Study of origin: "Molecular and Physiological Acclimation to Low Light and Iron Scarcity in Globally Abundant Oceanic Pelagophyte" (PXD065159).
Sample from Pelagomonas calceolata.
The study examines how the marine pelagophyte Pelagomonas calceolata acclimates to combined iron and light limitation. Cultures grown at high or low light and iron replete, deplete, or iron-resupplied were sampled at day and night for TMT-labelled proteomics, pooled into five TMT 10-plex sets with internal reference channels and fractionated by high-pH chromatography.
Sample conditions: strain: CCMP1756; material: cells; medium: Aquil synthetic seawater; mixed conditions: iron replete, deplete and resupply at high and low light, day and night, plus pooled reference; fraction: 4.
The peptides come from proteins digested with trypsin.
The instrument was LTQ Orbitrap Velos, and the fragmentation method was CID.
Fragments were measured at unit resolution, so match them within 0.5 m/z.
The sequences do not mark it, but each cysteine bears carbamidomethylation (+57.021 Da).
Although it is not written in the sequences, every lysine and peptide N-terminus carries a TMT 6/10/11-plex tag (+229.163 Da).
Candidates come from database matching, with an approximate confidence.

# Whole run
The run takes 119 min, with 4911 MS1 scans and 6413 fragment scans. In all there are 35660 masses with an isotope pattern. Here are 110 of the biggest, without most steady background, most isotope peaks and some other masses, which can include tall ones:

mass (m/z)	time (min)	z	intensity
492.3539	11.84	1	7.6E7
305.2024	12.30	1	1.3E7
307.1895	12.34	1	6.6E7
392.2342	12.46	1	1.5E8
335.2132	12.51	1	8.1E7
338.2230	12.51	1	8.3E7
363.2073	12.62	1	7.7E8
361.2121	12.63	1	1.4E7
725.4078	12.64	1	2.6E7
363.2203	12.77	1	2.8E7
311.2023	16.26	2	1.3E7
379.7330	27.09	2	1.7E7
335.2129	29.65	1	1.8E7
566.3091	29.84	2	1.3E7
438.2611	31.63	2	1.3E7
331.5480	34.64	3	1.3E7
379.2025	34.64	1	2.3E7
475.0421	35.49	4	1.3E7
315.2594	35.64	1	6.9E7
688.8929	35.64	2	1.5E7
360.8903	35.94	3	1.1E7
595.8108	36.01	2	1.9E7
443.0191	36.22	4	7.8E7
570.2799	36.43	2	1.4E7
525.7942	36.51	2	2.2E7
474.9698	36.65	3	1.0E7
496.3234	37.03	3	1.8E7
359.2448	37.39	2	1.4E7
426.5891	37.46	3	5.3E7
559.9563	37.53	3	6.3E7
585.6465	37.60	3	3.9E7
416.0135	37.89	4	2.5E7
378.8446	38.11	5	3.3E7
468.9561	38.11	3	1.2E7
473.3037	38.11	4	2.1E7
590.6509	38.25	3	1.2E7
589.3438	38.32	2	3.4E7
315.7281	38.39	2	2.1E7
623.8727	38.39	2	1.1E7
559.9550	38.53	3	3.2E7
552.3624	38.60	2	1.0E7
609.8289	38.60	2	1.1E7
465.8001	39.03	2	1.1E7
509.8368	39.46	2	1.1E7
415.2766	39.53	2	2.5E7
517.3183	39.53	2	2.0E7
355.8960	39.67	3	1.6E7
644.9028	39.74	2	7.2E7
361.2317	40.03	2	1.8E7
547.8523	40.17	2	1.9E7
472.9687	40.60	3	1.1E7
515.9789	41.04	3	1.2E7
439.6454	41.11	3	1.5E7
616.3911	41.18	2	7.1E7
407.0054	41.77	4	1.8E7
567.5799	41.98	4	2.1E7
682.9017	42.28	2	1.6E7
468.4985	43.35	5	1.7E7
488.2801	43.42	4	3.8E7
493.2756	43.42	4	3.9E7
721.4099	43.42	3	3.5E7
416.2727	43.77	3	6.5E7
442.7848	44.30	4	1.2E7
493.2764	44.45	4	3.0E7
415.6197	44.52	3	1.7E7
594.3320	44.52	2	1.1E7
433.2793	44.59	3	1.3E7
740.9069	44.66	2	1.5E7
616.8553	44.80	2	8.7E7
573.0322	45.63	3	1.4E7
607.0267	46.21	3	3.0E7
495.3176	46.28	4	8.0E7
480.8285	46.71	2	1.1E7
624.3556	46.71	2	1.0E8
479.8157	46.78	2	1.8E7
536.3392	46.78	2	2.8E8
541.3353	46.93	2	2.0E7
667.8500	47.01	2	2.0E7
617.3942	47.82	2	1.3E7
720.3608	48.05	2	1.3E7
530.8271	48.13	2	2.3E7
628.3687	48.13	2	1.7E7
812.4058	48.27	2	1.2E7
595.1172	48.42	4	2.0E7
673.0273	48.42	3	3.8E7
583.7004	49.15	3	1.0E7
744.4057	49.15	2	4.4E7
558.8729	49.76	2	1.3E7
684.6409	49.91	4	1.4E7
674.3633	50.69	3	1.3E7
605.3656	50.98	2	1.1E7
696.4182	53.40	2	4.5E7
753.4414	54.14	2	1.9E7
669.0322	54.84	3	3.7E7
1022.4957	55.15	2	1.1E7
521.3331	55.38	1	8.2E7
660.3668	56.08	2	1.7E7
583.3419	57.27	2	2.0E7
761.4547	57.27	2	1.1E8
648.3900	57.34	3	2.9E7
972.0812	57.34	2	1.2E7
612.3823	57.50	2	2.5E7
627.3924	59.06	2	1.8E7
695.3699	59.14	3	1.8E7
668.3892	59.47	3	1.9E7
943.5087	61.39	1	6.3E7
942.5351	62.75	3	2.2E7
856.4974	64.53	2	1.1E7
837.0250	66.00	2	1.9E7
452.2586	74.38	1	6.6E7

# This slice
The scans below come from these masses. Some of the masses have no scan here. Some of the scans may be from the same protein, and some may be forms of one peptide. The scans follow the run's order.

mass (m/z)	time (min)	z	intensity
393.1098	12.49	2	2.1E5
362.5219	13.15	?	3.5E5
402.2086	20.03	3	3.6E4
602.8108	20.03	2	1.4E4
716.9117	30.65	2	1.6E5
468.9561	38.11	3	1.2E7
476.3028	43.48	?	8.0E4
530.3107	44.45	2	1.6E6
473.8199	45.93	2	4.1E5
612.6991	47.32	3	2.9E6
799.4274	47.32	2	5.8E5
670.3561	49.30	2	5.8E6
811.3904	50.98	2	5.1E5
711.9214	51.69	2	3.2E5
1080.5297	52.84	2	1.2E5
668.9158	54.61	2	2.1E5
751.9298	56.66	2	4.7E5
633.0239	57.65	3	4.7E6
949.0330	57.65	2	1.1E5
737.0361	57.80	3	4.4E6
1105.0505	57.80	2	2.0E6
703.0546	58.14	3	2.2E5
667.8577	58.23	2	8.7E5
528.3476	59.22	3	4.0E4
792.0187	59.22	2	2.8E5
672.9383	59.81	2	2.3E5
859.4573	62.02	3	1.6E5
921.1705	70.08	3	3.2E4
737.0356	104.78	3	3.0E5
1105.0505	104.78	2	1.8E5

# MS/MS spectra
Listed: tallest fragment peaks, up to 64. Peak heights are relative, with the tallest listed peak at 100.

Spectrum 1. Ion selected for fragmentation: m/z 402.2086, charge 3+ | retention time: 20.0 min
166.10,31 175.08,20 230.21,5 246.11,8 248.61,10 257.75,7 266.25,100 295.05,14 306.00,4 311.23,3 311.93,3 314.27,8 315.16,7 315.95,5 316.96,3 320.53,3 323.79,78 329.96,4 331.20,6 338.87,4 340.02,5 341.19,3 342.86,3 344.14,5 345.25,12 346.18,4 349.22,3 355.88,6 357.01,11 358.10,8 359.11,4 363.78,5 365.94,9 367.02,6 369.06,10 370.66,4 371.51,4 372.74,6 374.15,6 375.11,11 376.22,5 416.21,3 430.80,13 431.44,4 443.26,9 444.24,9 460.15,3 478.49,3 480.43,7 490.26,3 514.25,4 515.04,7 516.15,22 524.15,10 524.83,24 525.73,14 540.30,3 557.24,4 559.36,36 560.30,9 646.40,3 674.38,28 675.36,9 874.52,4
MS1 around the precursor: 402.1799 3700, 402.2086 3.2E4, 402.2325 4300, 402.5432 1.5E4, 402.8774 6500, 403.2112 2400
Identified fragments:
mz,ion
175.08,y1
331.20,y2
166.10,y2++
266.25,y4++
646.40,y5
323.79,y5++
430.80,y7++
345.25,b1
559.36,b3
674.38,b4
874.52,b6
516.15,b7++
314.27,y2-NH3
443.26,y3-NH3
560.30,b3 isotope
675.36,b4 isotope
Best candidate: DVDDAERR 95%

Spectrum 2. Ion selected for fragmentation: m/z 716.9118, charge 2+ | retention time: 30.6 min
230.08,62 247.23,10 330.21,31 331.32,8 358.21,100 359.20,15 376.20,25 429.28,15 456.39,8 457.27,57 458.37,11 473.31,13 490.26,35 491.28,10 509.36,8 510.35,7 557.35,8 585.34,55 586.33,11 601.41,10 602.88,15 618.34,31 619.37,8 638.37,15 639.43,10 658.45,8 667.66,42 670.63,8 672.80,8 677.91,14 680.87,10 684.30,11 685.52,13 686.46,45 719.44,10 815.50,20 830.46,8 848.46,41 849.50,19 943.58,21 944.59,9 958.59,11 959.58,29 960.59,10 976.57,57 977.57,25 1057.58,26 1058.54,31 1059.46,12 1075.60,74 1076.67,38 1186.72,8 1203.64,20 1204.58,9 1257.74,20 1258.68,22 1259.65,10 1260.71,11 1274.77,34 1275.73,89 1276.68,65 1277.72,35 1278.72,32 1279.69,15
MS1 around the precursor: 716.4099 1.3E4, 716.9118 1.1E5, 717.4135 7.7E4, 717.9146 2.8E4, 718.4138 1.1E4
Identified fragments:
mz,ion
376.20,y1
490.26,y2
618.34,y3
719.44,y4
848.46,y5
976.57,y6
1075.60,y7
358.21,b1
457.27,b2
585.34,b3
815.50,b5
943.58,b6
1057.58,b7
473.31,y2-NH3
601.41,y3-NH3
830.46,y5-H2O
330.21,a1
429.28,a2
557.35,a3
458.37,b2 isotope
491.28,y2 isotope
586.33,b3 isotope
619.37,y3 isotope
849.50,y5 isotope
944.59,b6 isotope
977.57,y6 isotope
1076.67,y7 isotope
Best candidate: QVQETQNK 99%

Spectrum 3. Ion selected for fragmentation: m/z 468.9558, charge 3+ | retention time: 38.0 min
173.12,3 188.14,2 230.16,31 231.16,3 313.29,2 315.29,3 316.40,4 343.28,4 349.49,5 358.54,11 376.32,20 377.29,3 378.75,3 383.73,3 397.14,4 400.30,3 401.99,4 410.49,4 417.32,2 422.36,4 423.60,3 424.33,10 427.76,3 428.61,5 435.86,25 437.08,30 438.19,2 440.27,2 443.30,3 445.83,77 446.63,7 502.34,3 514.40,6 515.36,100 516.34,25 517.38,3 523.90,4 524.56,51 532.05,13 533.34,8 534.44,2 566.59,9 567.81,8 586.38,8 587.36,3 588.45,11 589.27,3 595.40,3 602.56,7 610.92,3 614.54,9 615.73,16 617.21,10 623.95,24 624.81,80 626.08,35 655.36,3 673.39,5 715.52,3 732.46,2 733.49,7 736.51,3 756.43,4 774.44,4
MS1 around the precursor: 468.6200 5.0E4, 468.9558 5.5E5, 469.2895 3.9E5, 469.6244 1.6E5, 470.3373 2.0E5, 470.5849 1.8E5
Identified fragments:
mz,ion
376.32,y1
732.46,y4
445.83,y6++
532.05,y8++
343.28,b1
400.30,b2
586.38,b4
673.39,b5
774.44,b6
614.54,y3-NH3
315.29,a1
437.08,y6-H2O++ or b7++
515.36,b3 or b8++
377.29,y1 isotope
587.36,b4 isotope
Best candidate: LGDASTVRK 99%

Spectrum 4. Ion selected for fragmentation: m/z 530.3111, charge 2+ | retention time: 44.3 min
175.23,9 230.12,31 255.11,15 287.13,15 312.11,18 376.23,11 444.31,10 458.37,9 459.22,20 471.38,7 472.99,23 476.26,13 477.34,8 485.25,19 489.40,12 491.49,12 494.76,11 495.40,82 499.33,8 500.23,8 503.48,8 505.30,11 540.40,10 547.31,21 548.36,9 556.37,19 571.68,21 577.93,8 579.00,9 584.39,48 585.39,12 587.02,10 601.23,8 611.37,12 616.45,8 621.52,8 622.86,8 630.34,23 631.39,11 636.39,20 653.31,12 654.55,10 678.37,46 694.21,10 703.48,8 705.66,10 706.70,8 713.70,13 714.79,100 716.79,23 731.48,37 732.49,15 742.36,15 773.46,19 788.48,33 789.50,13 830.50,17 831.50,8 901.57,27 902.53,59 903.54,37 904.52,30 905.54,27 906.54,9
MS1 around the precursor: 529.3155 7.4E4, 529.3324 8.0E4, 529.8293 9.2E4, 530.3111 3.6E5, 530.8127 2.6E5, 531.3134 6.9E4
Identified fragments:
mz,ion
175.23,y1
476.26,y4
773.46,y7
287.13,b1
485.25,b3
584.39,b4
731.48,b5
788.48,b6
459.22,y4-NH3
703.48,a5
585.39,b4 isotope
732.49,b5 isotope
789.50,b6 isotope
Best candidate: GPTVFGPR 99%

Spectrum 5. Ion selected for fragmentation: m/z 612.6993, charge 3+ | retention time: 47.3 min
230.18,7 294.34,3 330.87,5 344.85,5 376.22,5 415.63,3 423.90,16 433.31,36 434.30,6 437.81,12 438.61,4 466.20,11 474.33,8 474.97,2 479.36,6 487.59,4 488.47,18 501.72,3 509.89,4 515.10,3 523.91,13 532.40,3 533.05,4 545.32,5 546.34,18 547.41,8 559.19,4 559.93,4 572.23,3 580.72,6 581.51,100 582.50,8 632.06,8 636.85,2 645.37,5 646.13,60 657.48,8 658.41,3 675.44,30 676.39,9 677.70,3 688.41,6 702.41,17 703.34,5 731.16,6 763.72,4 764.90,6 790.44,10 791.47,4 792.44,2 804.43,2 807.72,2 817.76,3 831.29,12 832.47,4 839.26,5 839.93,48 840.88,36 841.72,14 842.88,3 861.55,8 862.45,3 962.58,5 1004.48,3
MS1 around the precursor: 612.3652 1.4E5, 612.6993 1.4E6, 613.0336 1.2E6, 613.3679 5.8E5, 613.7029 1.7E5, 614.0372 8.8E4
Identified fragments:
mz,ion
376.22,y1
433.31,y2
546.34,y3
675.44,y4
790.44,y5
861.55,y6
962.58,y7
688.41,b2
437.81,b3++
488.47,b4++
523.91,b5++
581.51,b6++
646.13,b7++
702.41,b8++
434.30,y2 isotope
547.41,y3 isotope
676.39,y4 isotope
791.47,y5 isotope
862.45,y6 isotope
Best candidate: KTWTADEIGK 99%

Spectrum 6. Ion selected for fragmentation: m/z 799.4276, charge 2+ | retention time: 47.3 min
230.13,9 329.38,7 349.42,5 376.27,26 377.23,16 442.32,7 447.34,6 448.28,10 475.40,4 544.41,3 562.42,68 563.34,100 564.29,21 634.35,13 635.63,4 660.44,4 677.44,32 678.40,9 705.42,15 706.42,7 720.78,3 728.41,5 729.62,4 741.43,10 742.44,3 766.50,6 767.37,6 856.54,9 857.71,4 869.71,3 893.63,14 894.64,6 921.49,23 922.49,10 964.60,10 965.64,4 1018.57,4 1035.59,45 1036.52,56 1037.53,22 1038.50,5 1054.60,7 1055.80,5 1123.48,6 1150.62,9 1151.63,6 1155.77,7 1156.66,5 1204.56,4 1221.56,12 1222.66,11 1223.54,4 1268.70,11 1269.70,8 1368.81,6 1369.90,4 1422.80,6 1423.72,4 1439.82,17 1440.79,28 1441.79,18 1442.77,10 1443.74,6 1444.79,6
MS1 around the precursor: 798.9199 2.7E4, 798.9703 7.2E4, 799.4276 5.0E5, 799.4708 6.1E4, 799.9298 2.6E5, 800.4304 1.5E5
Identified fragments:
mz,ion
376.27,y1
475.40,y2
562.42,y3
677.44,y4
893.63,y6
447.34,y6++
964.60,y7
1035.59,y8
1150.62,y9
1221.56,y10
377.23,b1
448.28,b2
563.34,b3
634.35,b4
705.42,b5
921.49,b7
1036.52,b8
1123.48,b9
1222.66,b10
544.41,y3-H2O
660.44,y4-NH3
349.42,a1
564.29,b3 isotope
678.40,y4 isotope
706.42,b5 isotope
894.64,y6 isotope
922.49,b7 isotope
965.64,y7 isotope
1037.53,b8 isotope
1151.63,y9 isotope
1223.54,b10 isotope
Best candidate: FADAATDDSVK 99%

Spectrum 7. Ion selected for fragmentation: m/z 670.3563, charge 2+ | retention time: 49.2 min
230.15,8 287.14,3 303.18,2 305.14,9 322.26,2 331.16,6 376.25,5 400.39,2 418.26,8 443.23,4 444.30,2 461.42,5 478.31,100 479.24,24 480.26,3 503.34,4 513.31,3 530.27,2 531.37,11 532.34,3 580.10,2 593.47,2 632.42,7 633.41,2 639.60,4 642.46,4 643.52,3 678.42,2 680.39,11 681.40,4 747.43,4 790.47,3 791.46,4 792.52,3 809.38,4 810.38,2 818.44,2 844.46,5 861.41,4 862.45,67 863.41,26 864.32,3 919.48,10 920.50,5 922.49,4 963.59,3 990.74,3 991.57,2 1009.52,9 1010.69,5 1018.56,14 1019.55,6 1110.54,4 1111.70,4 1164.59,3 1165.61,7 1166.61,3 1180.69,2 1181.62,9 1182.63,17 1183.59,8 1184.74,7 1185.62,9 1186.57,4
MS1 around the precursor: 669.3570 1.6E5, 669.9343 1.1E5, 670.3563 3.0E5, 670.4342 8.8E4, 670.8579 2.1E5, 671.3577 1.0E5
Identified fragments:
mz,ion
322.26,y2
478.31,y4
593.47,y5
680.39,y6
809.38,y7
922.49,y8
1009.52,y9
331.16,b1
418.26,b2
531.37,b3
747.43,b5
862.45,b6
919.48,b7
1018.56,b8
1165.61,b9
305.14,y2-NH3
791.46,y7-H2O
400.39,b2-H2O
513.31,b3-H2O
642.46,b4-H2O
844.46,b6-H2O
303.18,a1
503.34,a3
632.42,a4
479.24,y4 isotope
532.34,b3 isotope
681.40,y6 isotope
810.38,y7 isotope
863.41,b6 isotope
920.50,b7 isotope
1010.69,y9 isotope
1019.55,b8 isotope
1166.61,b9 isotope
Best candidate: TSLESDGVFR 99%

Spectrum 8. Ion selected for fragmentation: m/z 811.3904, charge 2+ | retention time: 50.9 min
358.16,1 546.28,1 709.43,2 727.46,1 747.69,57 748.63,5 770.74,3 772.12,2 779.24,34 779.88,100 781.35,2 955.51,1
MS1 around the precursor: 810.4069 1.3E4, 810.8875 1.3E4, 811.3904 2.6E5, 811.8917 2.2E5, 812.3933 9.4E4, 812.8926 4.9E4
Identified fragments:
mz,ion
546.28,b3
955.51,b6
Best candidate: QGMYVM[Oxidation]PFM[Oxidation]TR 85%

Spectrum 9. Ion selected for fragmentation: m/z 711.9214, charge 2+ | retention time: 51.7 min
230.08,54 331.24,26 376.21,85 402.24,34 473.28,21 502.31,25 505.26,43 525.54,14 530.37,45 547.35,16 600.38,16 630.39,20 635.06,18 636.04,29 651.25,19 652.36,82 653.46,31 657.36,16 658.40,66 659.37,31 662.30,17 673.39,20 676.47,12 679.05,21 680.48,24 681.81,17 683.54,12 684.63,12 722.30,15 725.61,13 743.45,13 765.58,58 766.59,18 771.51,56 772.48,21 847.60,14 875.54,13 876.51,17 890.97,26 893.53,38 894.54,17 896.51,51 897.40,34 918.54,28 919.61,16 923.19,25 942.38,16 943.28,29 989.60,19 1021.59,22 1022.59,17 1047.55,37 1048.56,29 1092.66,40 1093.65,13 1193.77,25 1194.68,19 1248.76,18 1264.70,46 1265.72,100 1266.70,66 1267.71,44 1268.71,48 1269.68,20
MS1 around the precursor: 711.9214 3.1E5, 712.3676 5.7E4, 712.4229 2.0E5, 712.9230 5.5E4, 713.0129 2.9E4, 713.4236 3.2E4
Identified fragments:
mz,ion
376.21,y1
505.26,y2
652.36,y3
765.58,y4
893.53,y5
1021.59,y6
1092.66,y7
331.24,b1
402.24,b2
530.37,b3
658.40,b4
771.51,b5
918.54,b6
1047.55,b7
875.54,y5-H2O
876.51,y5-NH3
502.31,a3
630.39,a4
743.45,a5
653.46,y3 isotope
659.37,b4 isotope
766.59,y4 isotope
772.48,b5 isotope
894.54,y5 isotope
919.61,b6 isotope
1022.59,y6 isotope
1048.56,b7 isotope
1093.65,y7 isotope
Best candidate: TAQQLFEK 99%

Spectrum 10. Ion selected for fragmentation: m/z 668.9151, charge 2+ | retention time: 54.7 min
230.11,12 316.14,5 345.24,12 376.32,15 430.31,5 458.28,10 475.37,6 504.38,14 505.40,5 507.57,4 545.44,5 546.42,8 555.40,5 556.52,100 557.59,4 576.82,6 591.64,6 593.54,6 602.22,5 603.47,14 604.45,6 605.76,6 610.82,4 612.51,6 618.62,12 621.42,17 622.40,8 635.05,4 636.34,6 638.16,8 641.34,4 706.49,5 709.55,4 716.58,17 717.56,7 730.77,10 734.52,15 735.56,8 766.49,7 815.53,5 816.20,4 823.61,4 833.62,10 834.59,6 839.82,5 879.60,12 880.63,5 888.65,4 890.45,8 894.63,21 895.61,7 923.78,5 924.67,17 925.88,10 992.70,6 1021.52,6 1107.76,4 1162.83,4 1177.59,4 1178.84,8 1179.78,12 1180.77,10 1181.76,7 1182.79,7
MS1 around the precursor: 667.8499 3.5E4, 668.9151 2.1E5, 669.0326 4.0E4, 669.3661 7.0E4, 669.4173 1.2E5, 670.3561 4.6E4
Identified fragments:
mz,ion
376.32,y1
504.38,y2
603.47,y3
716.58,y4
879.60,y5
992.70,y6
345.24,b1
458.28,b2
621.42,b3
734.52,b4
833.62,b5
815.53,b5-H2O
430.31,a2
593.54,a3
706.49,a4
505.40,y2 isotope
604.45,y3 isotope
622.40,b3 isotope
717.56,y4 isotope
735.56,b4 isotope
834.59,b5 isotope
880.63,y5 isotope
Best candidate: DLYLVQK 99%

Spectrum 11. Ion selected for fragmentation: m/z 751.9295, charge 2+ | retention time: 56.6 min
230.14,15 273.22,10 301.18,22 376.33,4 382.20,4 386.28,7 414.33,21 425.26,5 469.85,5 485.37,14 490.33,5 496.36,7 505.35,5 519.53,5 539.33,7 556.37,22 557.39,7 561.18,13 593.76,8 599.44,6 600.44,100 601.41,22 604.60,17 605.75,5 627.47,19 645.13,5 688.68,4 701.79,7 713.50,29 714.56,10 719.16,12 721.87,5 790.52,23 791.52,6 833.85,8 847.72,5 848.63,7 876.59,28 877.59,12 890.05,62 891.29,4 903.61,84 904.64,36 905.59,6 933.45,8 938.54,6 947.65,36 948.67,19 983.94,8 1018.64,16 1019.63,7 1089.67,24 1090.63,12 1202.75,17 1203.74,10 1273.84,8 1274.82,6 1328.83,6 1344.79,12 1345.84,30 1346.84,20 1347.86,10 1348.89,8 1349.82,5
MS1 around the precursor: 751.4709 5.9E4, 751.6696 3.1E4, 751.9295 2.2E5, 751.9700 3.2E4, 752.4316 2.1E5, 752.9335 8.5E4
Identified fragments:
mz,ion
556.37,y6
627.47,y7
790.52,y8
903.61,y9
1018.64,y10
1089.67,y11
1202.75,y12
301.18,b1
414.33,b2
485.37,b3
600.44,b4
713.50,b5
876.59,b6
947.65,b7
1328.83,b12
539.33,y6-NH3
273.22,a1
386.28,a2
848.63,a6
557.39,y6 isotope
601.41,b4 isotope
714.56,b5 isotope
791.52,y8 isotope
877.59,b6 isotope
904.64,y9 isotope
948.67,b7 isotope
1019.63,y10 isotope
1090.63,y11 isotope
1203.74,y12 isotope
Best candidate: ALADLYAPGVGAR 99%

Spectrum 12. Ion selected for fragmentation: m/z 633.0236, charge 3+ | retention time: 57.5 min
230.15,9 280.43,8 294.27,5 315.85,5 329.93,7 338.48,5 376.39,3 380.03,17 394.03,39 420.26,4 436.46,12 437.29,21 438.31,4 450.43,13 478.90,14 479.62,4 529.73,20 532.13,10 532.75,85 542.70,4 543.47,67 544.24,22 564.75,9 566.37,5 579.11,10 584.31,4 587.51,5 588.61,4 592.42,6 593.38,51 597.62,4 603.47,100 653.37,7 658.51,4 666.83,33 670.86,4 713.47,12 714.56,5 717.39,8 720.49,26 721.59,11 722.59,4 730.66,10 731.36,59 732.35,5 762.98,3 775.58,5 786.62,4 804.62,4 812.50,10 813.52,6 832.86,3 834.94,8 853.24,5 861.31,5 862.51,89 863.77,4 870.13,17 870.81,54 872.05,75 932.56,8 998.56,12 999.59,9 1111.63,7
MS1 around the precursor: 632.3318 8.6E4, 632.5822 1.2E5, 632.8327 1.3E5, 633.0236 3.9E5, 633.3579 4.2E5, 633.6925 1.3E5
Identified fragments:
mz,ion
437.29,y3
566.37,y4
713.47,y5
812.50,y6
998.56,y8
1111.63,y9
587.51,b1
294.27,b1++
658.51,b2
329.93,b2++
786.62,b3
394.03,b3++
450.43,b4++
478.90,b5++
543.47,b6++
666.83,b8++
731.36,b9++
804.62,b10++
420.26,y3-NH3
438.31,y3 isotope
714.56,y5 isotope
813.52,y6 isotope
999.59,y8 isotope
Best candidate: KAQLGEVFEFDR 99%

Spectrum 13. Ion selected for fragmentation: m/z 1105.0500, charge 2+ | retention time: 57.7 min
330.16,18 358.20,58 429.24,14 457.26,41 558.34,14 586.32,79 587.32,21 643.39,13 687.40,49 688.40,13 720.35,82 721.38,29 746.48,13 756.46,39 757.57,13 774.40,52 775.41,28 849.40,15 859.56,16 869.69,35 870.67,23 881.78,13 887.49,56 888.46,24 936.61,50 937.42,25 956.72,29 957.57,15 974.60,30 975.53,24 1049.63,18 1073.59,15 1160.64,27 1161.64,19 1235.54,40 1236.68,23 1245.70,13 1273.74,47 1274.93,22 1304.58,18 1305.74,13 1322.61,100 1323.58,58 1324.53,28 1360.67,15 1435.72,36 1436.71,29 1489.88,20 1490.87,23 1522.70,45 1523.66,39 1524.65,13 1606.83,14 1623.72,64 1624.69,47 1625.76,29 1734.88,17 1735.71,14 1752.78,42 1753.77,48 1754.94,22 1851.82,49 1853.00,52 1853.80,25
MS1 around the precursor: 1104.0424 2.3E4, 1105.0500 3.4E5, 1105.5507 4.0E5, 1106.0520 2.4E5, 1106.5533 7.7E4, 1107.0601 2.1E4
Identified fragments:
mz,ion
720.35,y6
849.40,y7
1049.63,y9
1235.54,y11
1322.61,y12
1435.72,y13
1522.70,y14
1623.72,y15
1752.78,y16
1851.82,y17
358.20,b1
457.26,b2
586.32,b3
687.40,b4
774.40,b5
887.49,b6
974.60,b7
1160.64,b9
1273.74,b10
1360.67,b11
1489.88,b12
1304.58,y12-H2O
1734.88,y16-H2O
756.46,b5-H2O
330.16,a1
429.24,a2
558.34,a3
746.48,a5
859.56,a6
1245.70,a10
587.32,b3 isotope
688.40,b4 isotope
721.38,y6 isotope
757.57,b5-H2O isotope
775.41,b5 isotope
888.46,b6 isotope
975.53,b7 isotope
1161.64,b9 isotope
1236.68,y11 isotope
1274.93,b10 isotope
1305.74,y12-H2O isotope
1323.58,y12 isotope
1436.71,y13 isotope
1523.66,y14 isotope
1624.69,y15 isotope
1735.71,y16-H2O isotope
1753.77,y16 isotope
1853.00,y17 isotope
Best candidate: QVETSLSEGLSESNAWSR 98%

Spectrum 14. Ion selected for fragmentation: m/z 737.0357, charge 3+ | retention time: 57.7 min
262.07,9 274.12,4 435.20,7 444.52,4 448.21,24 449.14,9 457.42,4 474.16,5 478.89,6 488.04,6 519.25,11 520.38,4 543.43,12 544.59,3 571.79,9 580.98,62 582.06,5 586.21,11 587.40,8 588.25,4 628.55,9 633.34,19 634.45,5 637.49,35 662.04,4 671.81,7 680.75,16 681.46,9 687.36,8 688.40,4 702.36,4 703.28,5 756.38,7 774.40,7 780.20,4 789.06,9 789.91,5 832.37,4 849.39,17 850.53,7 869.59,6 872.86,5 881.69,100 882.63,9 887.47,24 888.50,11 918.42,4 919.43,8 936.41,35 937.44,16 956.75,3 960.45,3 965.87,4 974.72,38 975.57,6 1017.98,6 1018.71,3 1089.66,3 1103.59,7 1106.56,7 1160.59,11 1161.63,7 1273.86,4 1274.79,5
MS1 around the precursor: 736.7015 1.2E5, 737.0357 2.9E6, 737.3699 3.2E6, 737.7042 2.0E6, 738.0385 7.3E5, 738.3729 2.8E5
The same neutral mass as scan 13, in a different charge state and at about the same time. Recurring here: scan 13's b2, b3, b4, b5, b6, b9 and y7.
Identified fragments:
mz,ion
262.07,y2
448.21,y3
519.25,y4
633.34,y5
849.39,y7
936.41,y8
1106.56,y10
457.42,b2
586.21,b3
687.36,b4
774.40,b5
887.47,b6
1103.59,b8
1160.59,b9
580.98,b9++
637.49,b10++
680.75,b11++
789.06,b13++
881.69,b15++
974.72,b16++
1017.98,b17++
702.36,y6-H2O
703.28,y6-NH3
832.37,y7-NH3
918.42,y8-H2O
919.43,y8-NH3
756.38,b5-H2O
571.79,b9-H2O++
628.55,b10-H2O++
671.81,b11-H2O++
449.14,y3 isotope
520.38,y4 isotope
634.45,y5 isotope
688.40,b4 isotope
850.53,y7 isotope
888.50,b6 isotope
937.44,y8 isotope
1161.63,b9 isotope
Best candidate: QVETSLSEGLSESNAWSR 99%

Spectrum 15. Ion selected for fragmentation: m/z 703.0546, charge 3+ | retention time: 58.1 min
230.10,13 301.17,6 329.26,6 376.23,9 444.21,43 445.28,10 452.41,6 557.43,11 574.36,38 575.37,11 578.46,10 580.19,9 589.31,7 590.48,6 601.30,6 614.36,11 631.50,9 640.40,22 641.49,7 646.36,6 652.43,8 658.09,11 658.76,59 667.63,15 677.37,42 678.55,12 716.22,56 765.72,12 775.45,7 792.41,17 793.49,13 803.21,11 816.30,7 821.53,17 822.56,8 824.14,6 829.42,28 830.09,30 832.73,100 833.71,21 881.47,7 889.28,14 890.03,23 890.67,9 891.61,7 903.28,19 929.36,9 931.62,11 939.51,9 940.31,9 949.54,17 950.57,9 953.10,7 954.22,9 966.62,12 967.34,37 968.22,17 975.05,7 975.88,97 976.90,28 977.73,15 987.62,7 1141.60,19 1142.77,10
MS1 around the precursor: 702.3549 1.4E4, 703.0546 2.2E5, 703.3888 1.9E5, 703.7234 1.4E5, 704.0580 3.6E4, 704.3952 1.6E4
Identified fragments:
mz,ion
578.46,y4
677.37,y5
792.41,y6
832.73,y13++
890.03,y14++
329.26,b1
444.21,b2
557.43,b3
821.53,b5
949.54,b6
658.76,b9++
716.22,b10++
765.72,b11++
829.42,b12++
903.28,b13++
967.34,b14++
775.45,y6-NH3
640.40,b4-H2O
301.17,a1
580.19,y9++ or b8++
1141.60,y9-NH3 or b8-H2O
445.28,b2 isotope
641.49,b4-H2O isotope
678.55,y5 isotope
822.56,b5 isotope
950.57,b6 isotope
Best candidate: VDLTYQPLRDVQFQR 99%

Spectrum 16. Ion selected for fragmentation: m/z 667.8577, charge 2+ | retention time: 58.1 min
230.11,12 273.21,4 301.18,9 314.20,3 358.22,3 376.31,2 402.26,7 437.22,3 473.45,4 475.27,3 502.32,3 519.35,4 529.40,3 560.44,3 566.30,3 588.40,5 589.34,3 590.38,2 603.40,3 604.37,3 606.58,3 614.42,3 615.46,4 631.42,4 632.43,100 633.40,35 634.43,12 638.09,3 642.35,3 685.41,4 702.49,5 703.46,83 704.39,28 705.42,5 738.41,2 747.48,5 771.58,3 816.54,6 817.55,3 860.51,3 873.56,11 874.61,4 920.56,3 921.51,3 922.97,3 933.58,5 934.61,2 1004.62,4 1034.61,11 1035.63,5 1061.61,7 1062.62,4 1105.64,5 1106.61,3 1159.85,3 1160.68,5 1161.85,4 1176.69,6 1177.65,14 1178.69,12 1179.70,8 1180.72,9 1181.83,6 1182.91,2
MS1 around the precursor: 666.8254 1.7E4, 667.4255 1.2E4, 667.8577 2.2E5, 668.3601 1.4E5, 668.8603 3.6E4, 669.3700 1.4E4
Identified fragments:
mz,ion
519.35,y5
632.43,y6
747.48,y7
933.58,y8
1034.61,y9
301.18,b1
402.26,b2
588.40,b3
703.46,b4
816.54,b5
873.56,b6
1004.62,b7
1061.61,b8
1160.68,b9
502.32,y5-NH3
614.42,y6-H2O
615.46,y6-NH3
685.41,b4-H2O
273.21,a1
560.44,a3
633.40,y6 isotope
704.39,b4 isotope
817.55,b5 isotope
874.61,b6 isotope
934.61,y8 isotope
1035.63,y9 isotope
1062.62,b8 isotope
1161.85,b9 isotope
Best candidate: ATWDLGMGVR 99%

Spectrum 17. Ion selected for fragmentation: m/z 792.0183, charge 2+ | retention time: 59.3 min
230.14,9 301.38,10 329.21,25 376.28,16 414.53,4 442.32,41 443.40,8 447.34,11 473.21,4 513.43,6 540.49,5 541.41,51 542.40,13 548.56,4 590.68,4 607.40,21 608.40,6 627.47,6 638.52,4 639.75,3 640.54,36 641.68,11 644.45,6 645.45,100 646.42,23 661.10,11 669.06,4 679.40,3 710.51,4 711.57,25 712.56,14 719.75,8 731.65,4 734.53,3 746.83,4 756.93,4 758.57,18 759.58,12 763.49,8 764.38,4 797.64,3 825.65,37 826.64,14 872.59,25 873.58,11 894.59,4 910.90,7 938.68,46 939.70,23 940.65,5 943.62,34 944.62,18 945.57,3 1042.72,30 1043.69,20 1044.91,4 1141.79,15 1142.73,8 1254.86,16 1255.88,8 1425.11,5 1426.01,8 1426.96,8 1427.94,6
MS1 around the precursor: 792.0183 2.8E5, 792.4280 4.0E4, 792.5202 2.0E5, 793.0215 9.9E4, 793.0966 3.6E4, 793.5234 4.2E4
Identified fragments:
mz,ion
376.28,y1
447.34,y2
548.56,y3
645.45,y4
758.57,y5
872.59,y6
943.62,y7
1042.72,y8
1141.79,y9
1254.86,y10
329.21,b1
442.32,b2
541.41,b3
640.54,b4
711.57,b5
825.65,b6
938.68,b7
627.47,y4-H2O
301.38,a1
414.53,a2
513.43,a3
797.64,a6
443.40,b2 isotope
542.40,b3 isotope
641.68,b4 isotope
646.42,y4 isotope
712.56,b5 isotope
826.64,b6 isotope
873.58,y6 isotope
939.70,b7 isotope
944.62,y7 isotope
1043.69,y8 isotope
1142.73,y9 isotope
1255.88,y10 isotope
Best candidate: VLVVANLPTAK 99%

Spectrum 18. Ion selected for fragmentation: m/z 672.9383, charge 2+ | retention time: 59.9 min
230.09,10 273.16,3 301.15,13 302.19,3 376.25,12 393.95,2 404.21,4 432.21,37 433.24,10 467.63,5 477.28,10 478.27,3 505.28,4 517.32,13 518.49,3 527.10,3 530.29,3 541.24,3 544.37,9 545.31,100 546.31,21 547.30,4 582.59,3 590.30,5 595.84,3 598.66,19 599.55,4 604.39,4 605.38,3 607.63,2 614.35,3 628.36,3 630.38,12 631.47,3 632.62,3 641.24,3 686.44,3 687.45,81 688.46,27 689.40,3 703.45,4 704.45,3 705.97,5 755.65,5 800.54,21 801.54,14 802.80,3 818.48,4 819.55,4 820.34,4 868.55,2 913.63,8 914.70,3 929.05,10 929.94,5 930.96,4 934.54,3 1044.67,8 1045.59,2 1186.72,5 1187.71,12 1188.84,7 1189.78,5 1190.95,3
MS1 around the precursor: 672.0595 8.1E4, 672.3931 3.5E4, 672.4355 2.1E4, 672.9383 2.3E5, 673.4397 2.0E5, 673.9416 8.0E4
Identified fragments:
mz,ion
376.25,y1
477.28,y2
590.30,y3
687.45,y4
800.54,y5
913.63,y6
1044.67,y7
301.15,b1
432.21,b2
545.31,b3
868.55,b6
273.16,a1
404.21,a2
517.32,a3
630.38,a4
433.24,b2 isotope
478.27,y2 isotope
546.31,b3 isotope
688.46,y4 isotope
914.70,y6 isotope
1045.59,y7 isotope
Best candidate: AMIIPLTK 99%

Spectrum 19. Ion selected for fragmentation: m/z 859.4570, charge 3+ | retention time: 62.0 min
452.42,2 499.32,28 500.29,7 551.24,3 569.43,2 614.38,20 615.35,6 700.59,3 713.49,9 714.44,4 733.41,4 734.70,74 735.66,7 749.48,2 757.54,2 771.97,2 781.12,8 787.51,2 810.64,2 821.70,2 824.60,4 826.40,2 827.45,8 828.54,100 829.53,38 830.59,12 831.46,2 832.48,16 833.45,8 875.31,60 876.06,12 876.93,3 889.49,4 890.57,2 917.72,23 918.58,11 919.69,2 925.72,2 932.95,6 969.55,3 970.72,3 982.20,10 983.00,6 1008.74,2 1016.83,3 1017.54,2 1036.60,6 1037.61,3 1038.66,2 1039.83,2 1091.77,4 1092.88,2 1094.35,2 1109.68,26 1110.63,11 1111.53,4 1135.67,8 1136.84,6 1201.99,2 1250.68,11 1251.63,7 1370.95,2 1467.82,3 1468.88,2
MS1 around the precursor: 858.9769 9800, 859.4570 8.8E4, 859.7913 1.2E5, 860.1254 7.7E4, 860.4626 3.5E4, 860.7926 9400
Identified fragments:
mz,ion
499.32,y4
614.38,y5
713.49,y6
917.72,y8
1467.82,y13
734.70,y13++
826.40,y15++
875.31,y16++
700.59,b4
757.54,b5
828.54,b6
925.72,b7
1109.68,b9
781.12,b13++
982.20,b17++
500.29,y4 isotope
615.35,y5 isotope
714.44,y6 isotope
829.53,b6 isotope
918.58,y8 isotope
1110.63,b9 isotope
1468.88,y13 isotope
Best candidate: LEVEGAPPSPPQEVGFVDPNLR 99%

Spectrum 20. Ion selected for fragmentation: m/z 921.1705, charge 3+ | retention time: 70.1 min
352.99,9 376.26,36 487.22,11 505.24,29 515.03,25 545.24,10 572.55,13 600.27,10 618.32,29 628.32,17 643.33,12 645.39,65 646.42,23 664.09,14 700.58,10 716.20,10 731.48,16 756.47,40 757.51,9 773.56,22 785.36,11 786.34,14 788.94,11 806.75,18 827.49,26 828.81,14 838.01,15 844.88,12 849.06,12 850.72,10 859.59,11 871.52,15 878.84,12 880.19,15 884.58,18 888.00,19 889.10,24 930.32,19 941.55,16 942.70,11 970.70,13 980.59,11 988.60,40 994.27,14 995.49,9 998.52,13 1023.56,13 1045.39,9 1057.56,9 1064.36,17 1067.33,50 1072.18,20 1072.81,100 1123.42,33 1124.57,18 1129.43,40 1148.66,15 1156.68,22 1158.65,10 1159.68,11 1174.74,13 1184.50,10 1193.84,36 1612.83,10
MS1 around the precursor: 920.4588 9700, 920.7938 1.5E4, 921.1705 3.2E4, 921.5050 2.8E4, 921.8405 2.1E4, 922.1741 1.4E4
Identified fragments:
mz,ion
376.26,y1
505.24,y2
618.32,y3
731.48,y4
859.59,y5
988.60,y6
1174.74,y8
643.33,b5
756.47,b6
827.49,b7
941.55,b8
998.52,b9
1156.68,b11
838.01,b16++
1072.81,b20++
1129.43,b21++
1193.84,b22++
980.59,b9-H2O
664.09,b13-H2O++
785.36,b15-H2O++
757.51,b6 isotope
942.70,b8 isotope
Best candidate: SALAALANGGTSTDQSVEQLLEK 99%

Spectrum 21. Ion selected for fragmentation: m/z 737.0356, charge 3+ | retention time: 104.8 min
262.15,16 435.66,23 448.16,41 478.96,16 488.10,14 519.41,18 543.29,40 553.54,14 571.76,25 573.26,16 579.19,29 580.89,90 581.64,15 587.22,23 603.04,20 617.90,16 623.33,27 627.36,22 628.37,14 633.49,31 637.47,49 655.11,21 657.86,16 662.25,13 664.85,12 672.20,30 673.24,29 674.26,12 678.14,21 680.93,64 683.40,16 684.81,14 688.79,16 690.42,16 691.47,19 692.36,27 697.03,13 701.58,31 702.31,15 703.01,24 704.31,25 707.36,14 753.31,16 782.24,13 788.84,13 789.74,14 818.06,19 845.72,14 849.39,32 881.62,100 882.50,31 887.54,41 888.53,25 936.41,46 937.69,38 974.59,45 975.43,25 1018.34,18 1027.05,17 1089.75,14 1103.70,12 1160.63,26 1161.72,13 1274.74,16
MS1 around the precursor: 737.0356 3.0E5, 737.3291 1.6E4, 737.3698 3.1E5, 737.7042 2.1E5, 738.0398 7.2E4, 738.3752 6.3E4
Same precursor as scan 14, but 47 min later. The peaks in common include that scan's b15++, b17++, y2, y3, y4, y5, y7 and y8.
Identified fragments:
mz,ion
262.15,y2
448.16,y3
519.41,y4
633.49,y5
849.39,y7
936.41,y8
887.54,b6
1103.70,b8
1160.63,b9
580.89,b9++
637.47,b10++
680.93,b11++
788.84,b13++
881.62,b15++
1018.34,b17++
702.31,y6-H2O
974.59,b7 or b16++
888.53,b6 isotope
1161.72,b9 isotope
Best candidate: QVETSLSEGLSESNAWSR 99%

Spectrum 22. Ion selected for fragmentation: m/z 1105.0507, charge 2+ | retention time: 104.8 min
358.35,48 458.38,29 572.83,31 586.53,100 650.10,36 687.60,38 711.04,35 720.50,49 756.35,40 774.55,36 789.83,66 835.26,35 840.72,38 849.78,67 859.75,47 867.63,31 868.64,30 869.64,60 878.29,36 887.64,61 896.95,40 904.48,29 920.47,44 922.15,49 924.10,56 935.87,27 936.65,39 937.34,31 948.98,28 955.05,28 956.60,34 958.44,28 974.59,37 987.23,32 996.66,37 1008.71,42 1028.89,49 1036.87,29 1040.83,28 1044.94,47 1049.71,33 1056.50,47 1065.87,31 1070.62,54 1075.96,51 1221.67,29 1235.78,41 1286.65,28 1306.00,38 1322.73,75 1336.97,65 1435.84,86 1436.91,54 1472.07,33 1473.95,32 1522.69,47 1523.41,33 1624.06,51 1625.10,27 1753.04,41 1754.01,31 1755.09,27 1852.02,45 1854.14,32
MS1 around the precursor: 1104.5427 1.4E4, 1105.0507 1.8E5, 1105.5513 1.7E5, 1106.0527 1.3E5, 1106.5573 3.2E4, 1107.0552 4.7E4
Same precursor as scan 13, but 47 min later. The peaks in common include that scan's y9, y11, y12, y13, y14, y15, y16 and y17.
Identified fragments:
mz,ion
720.50,y6
936.65,y8
1049.71,y9
1235.78,y11
1322.73,y12
1435.84,y13
1522.69,y14
1624.06,y15
1753.04,y16
1852.02,y17
358.35,b1
586.53,b3
687.60,b4
774.55,b5
887.64,b6
974.59,b7
869.64,b6-H2O
956.60,b7-H2O
1436.91,y13 isotope
1625.10,y15 isotope
1754.01,y16 isotope
Best candidate: QVETSLSEGLSESNAWSR 99%

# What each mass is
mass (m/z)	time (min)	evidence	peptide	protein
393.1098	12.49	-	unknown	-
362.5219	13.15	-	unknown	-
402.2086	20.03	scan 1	DVDDAERR	Uncharacterized protein (A0A7S3ZZJ5)
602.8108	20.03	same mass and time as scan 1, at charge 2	DVDDAERR	Uncharacterized protein (A0A7S3ZZJ5)
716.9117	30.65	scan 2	QVQETQNK	ZC3H15/TMA46 family C-terminal domain-containing protein (A0A7S3ZWL4)
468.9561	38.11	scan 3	LGDASTVRK	Photosystem II CP47 reaction center protein (A0A7S4ECA0)
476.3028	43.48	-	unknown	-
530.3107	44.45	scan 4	GPTVFGPR	Uncharacterized protein (A0A8J2SFC0)
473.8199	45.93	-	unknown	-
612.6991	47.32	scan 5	KTWTADEIGK	Uncharacterized protein (A0A8J2SFC0)
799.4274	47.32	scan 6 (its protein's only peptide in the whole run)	FADAATDDSVK	3-hydroxyisobutyryl-CoA hydrolase (A0A7S4A8S7) (rests on one peptide)
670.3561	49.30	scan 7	TSLESDGVFR	Photosystem II CP47 reaction center protein (A0A7S4ECA0)
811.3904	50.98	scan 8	QGMYVM[Oxidation]PFM[Oxidation]TR	Photosystem II CP47 reaction center protein (A0A7S4ECA0)
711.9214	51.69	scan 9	TAQQLFEK	Uncharacterized protein (A0A7S3ZZJ5)
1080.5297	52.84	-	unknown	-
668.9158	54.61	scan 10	DLYLVQK	ZC3H15/TMA46 family C-terminal domain-containing protein (A0A7S3ZWL4)
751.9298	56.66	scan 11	ALADLYAPGVGAR	tyrosine--tRNA ligase (A0A8J2SR28)
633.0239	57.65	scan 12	KAQLGEVFEFDR	Photosystem II CP47 reaction center protein (A0A7S4ECA0)
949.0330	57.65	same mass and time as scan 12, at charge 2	KAQLGEVFEFDR	Photosystem II CP47 reaction center protein (A0A7S4ECA0)
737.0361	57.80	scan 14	QVETSLSEGLSESNAWSR	Photosystem II CP47 reaction center protein (A0A7S4ECA0)
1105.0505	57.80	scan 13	QVETSLSEGLSESNAWSR	Photosystem II CP47 reaction center protein (A0A7S4ECA0)
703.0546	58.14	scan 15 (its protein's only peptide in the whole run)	VDLTYQPLRDVQFQR	Uncharacterized protein (A0A8J2X1Q5) (rests on one peptide)
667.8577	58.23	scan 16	ATWDLGMGVR	Aminotransferase class V domain-containing protein (A0A8J2WR20)
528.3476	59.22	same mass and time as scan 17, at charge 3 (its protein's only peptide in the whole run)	VLVVANLPTAK	tRNA-binding domain-containing protein (A0A8J2T2P3) (rests on one peptide)
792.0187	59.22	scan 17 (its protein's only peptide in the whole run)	VLVVANLPTAK	tRNA-binding domain-containing protein (A0A8J2T2P3) (rests on one peptide)
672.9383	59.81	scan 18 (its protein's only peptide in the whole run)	AMIIPLTK	chorismate mutase (A0A8J2WXG0) (rests on one peptide)
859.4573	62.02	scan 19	LEVEGAPPSPPQEVGFVDPNLR	Carbamoyl-phosphate synthase (glutamine-hydrolyzing) (A0A8J2SSL2)
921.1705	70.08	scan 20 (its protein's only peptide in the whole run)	SALAALANGGTSTDQSVEQLLEK	Uncharacterized protein (A0A8J2WZV6) (rests on one peptide)
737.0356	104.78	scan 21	QVETSLSEGLSESNAWSR	Photosystem II CP47 reaction center protein (A0A7S4ECA0)
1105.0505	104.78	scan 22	QVETSLSEGLSESNAWSR	Photosystem II CP47 reaction center protein (A0A7S4ECA0)

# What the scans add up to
- Scans 1 and 9: 2 peptides of Uncharacterized protein (PCAL00307_LOCUS14645, A0A7S3ZZJ5). These scans cover residues 40-47 and 221-228 of its 458 residues.
- Scans 2 and 10: 2 peptides of ZC3H15/TMA46 family C-terminal domain-containing protein (PCAL00307_LOCUS11814, A0A7S3ZWL4). These scans cover residues 44-51 and 198-204 of its 272 residues.
- Scans 3, 7, 8, 12, 13, 14, 21 and 22: 5 peptides of Photosystem II CP47 reaction center protein (PCAL00307_LOCUS18844, A0A7S4ECA0). These scans cover residues 58-68, 287-304, 423-444 and 498-506 of its 510 residues.
- Scans 4 and 5: 2 peptides of Uncharacterized protein (PECAL_1P30230, A0A8J2SFC0). These scans cover residues 56-63 and 183-192 of its 226 residues.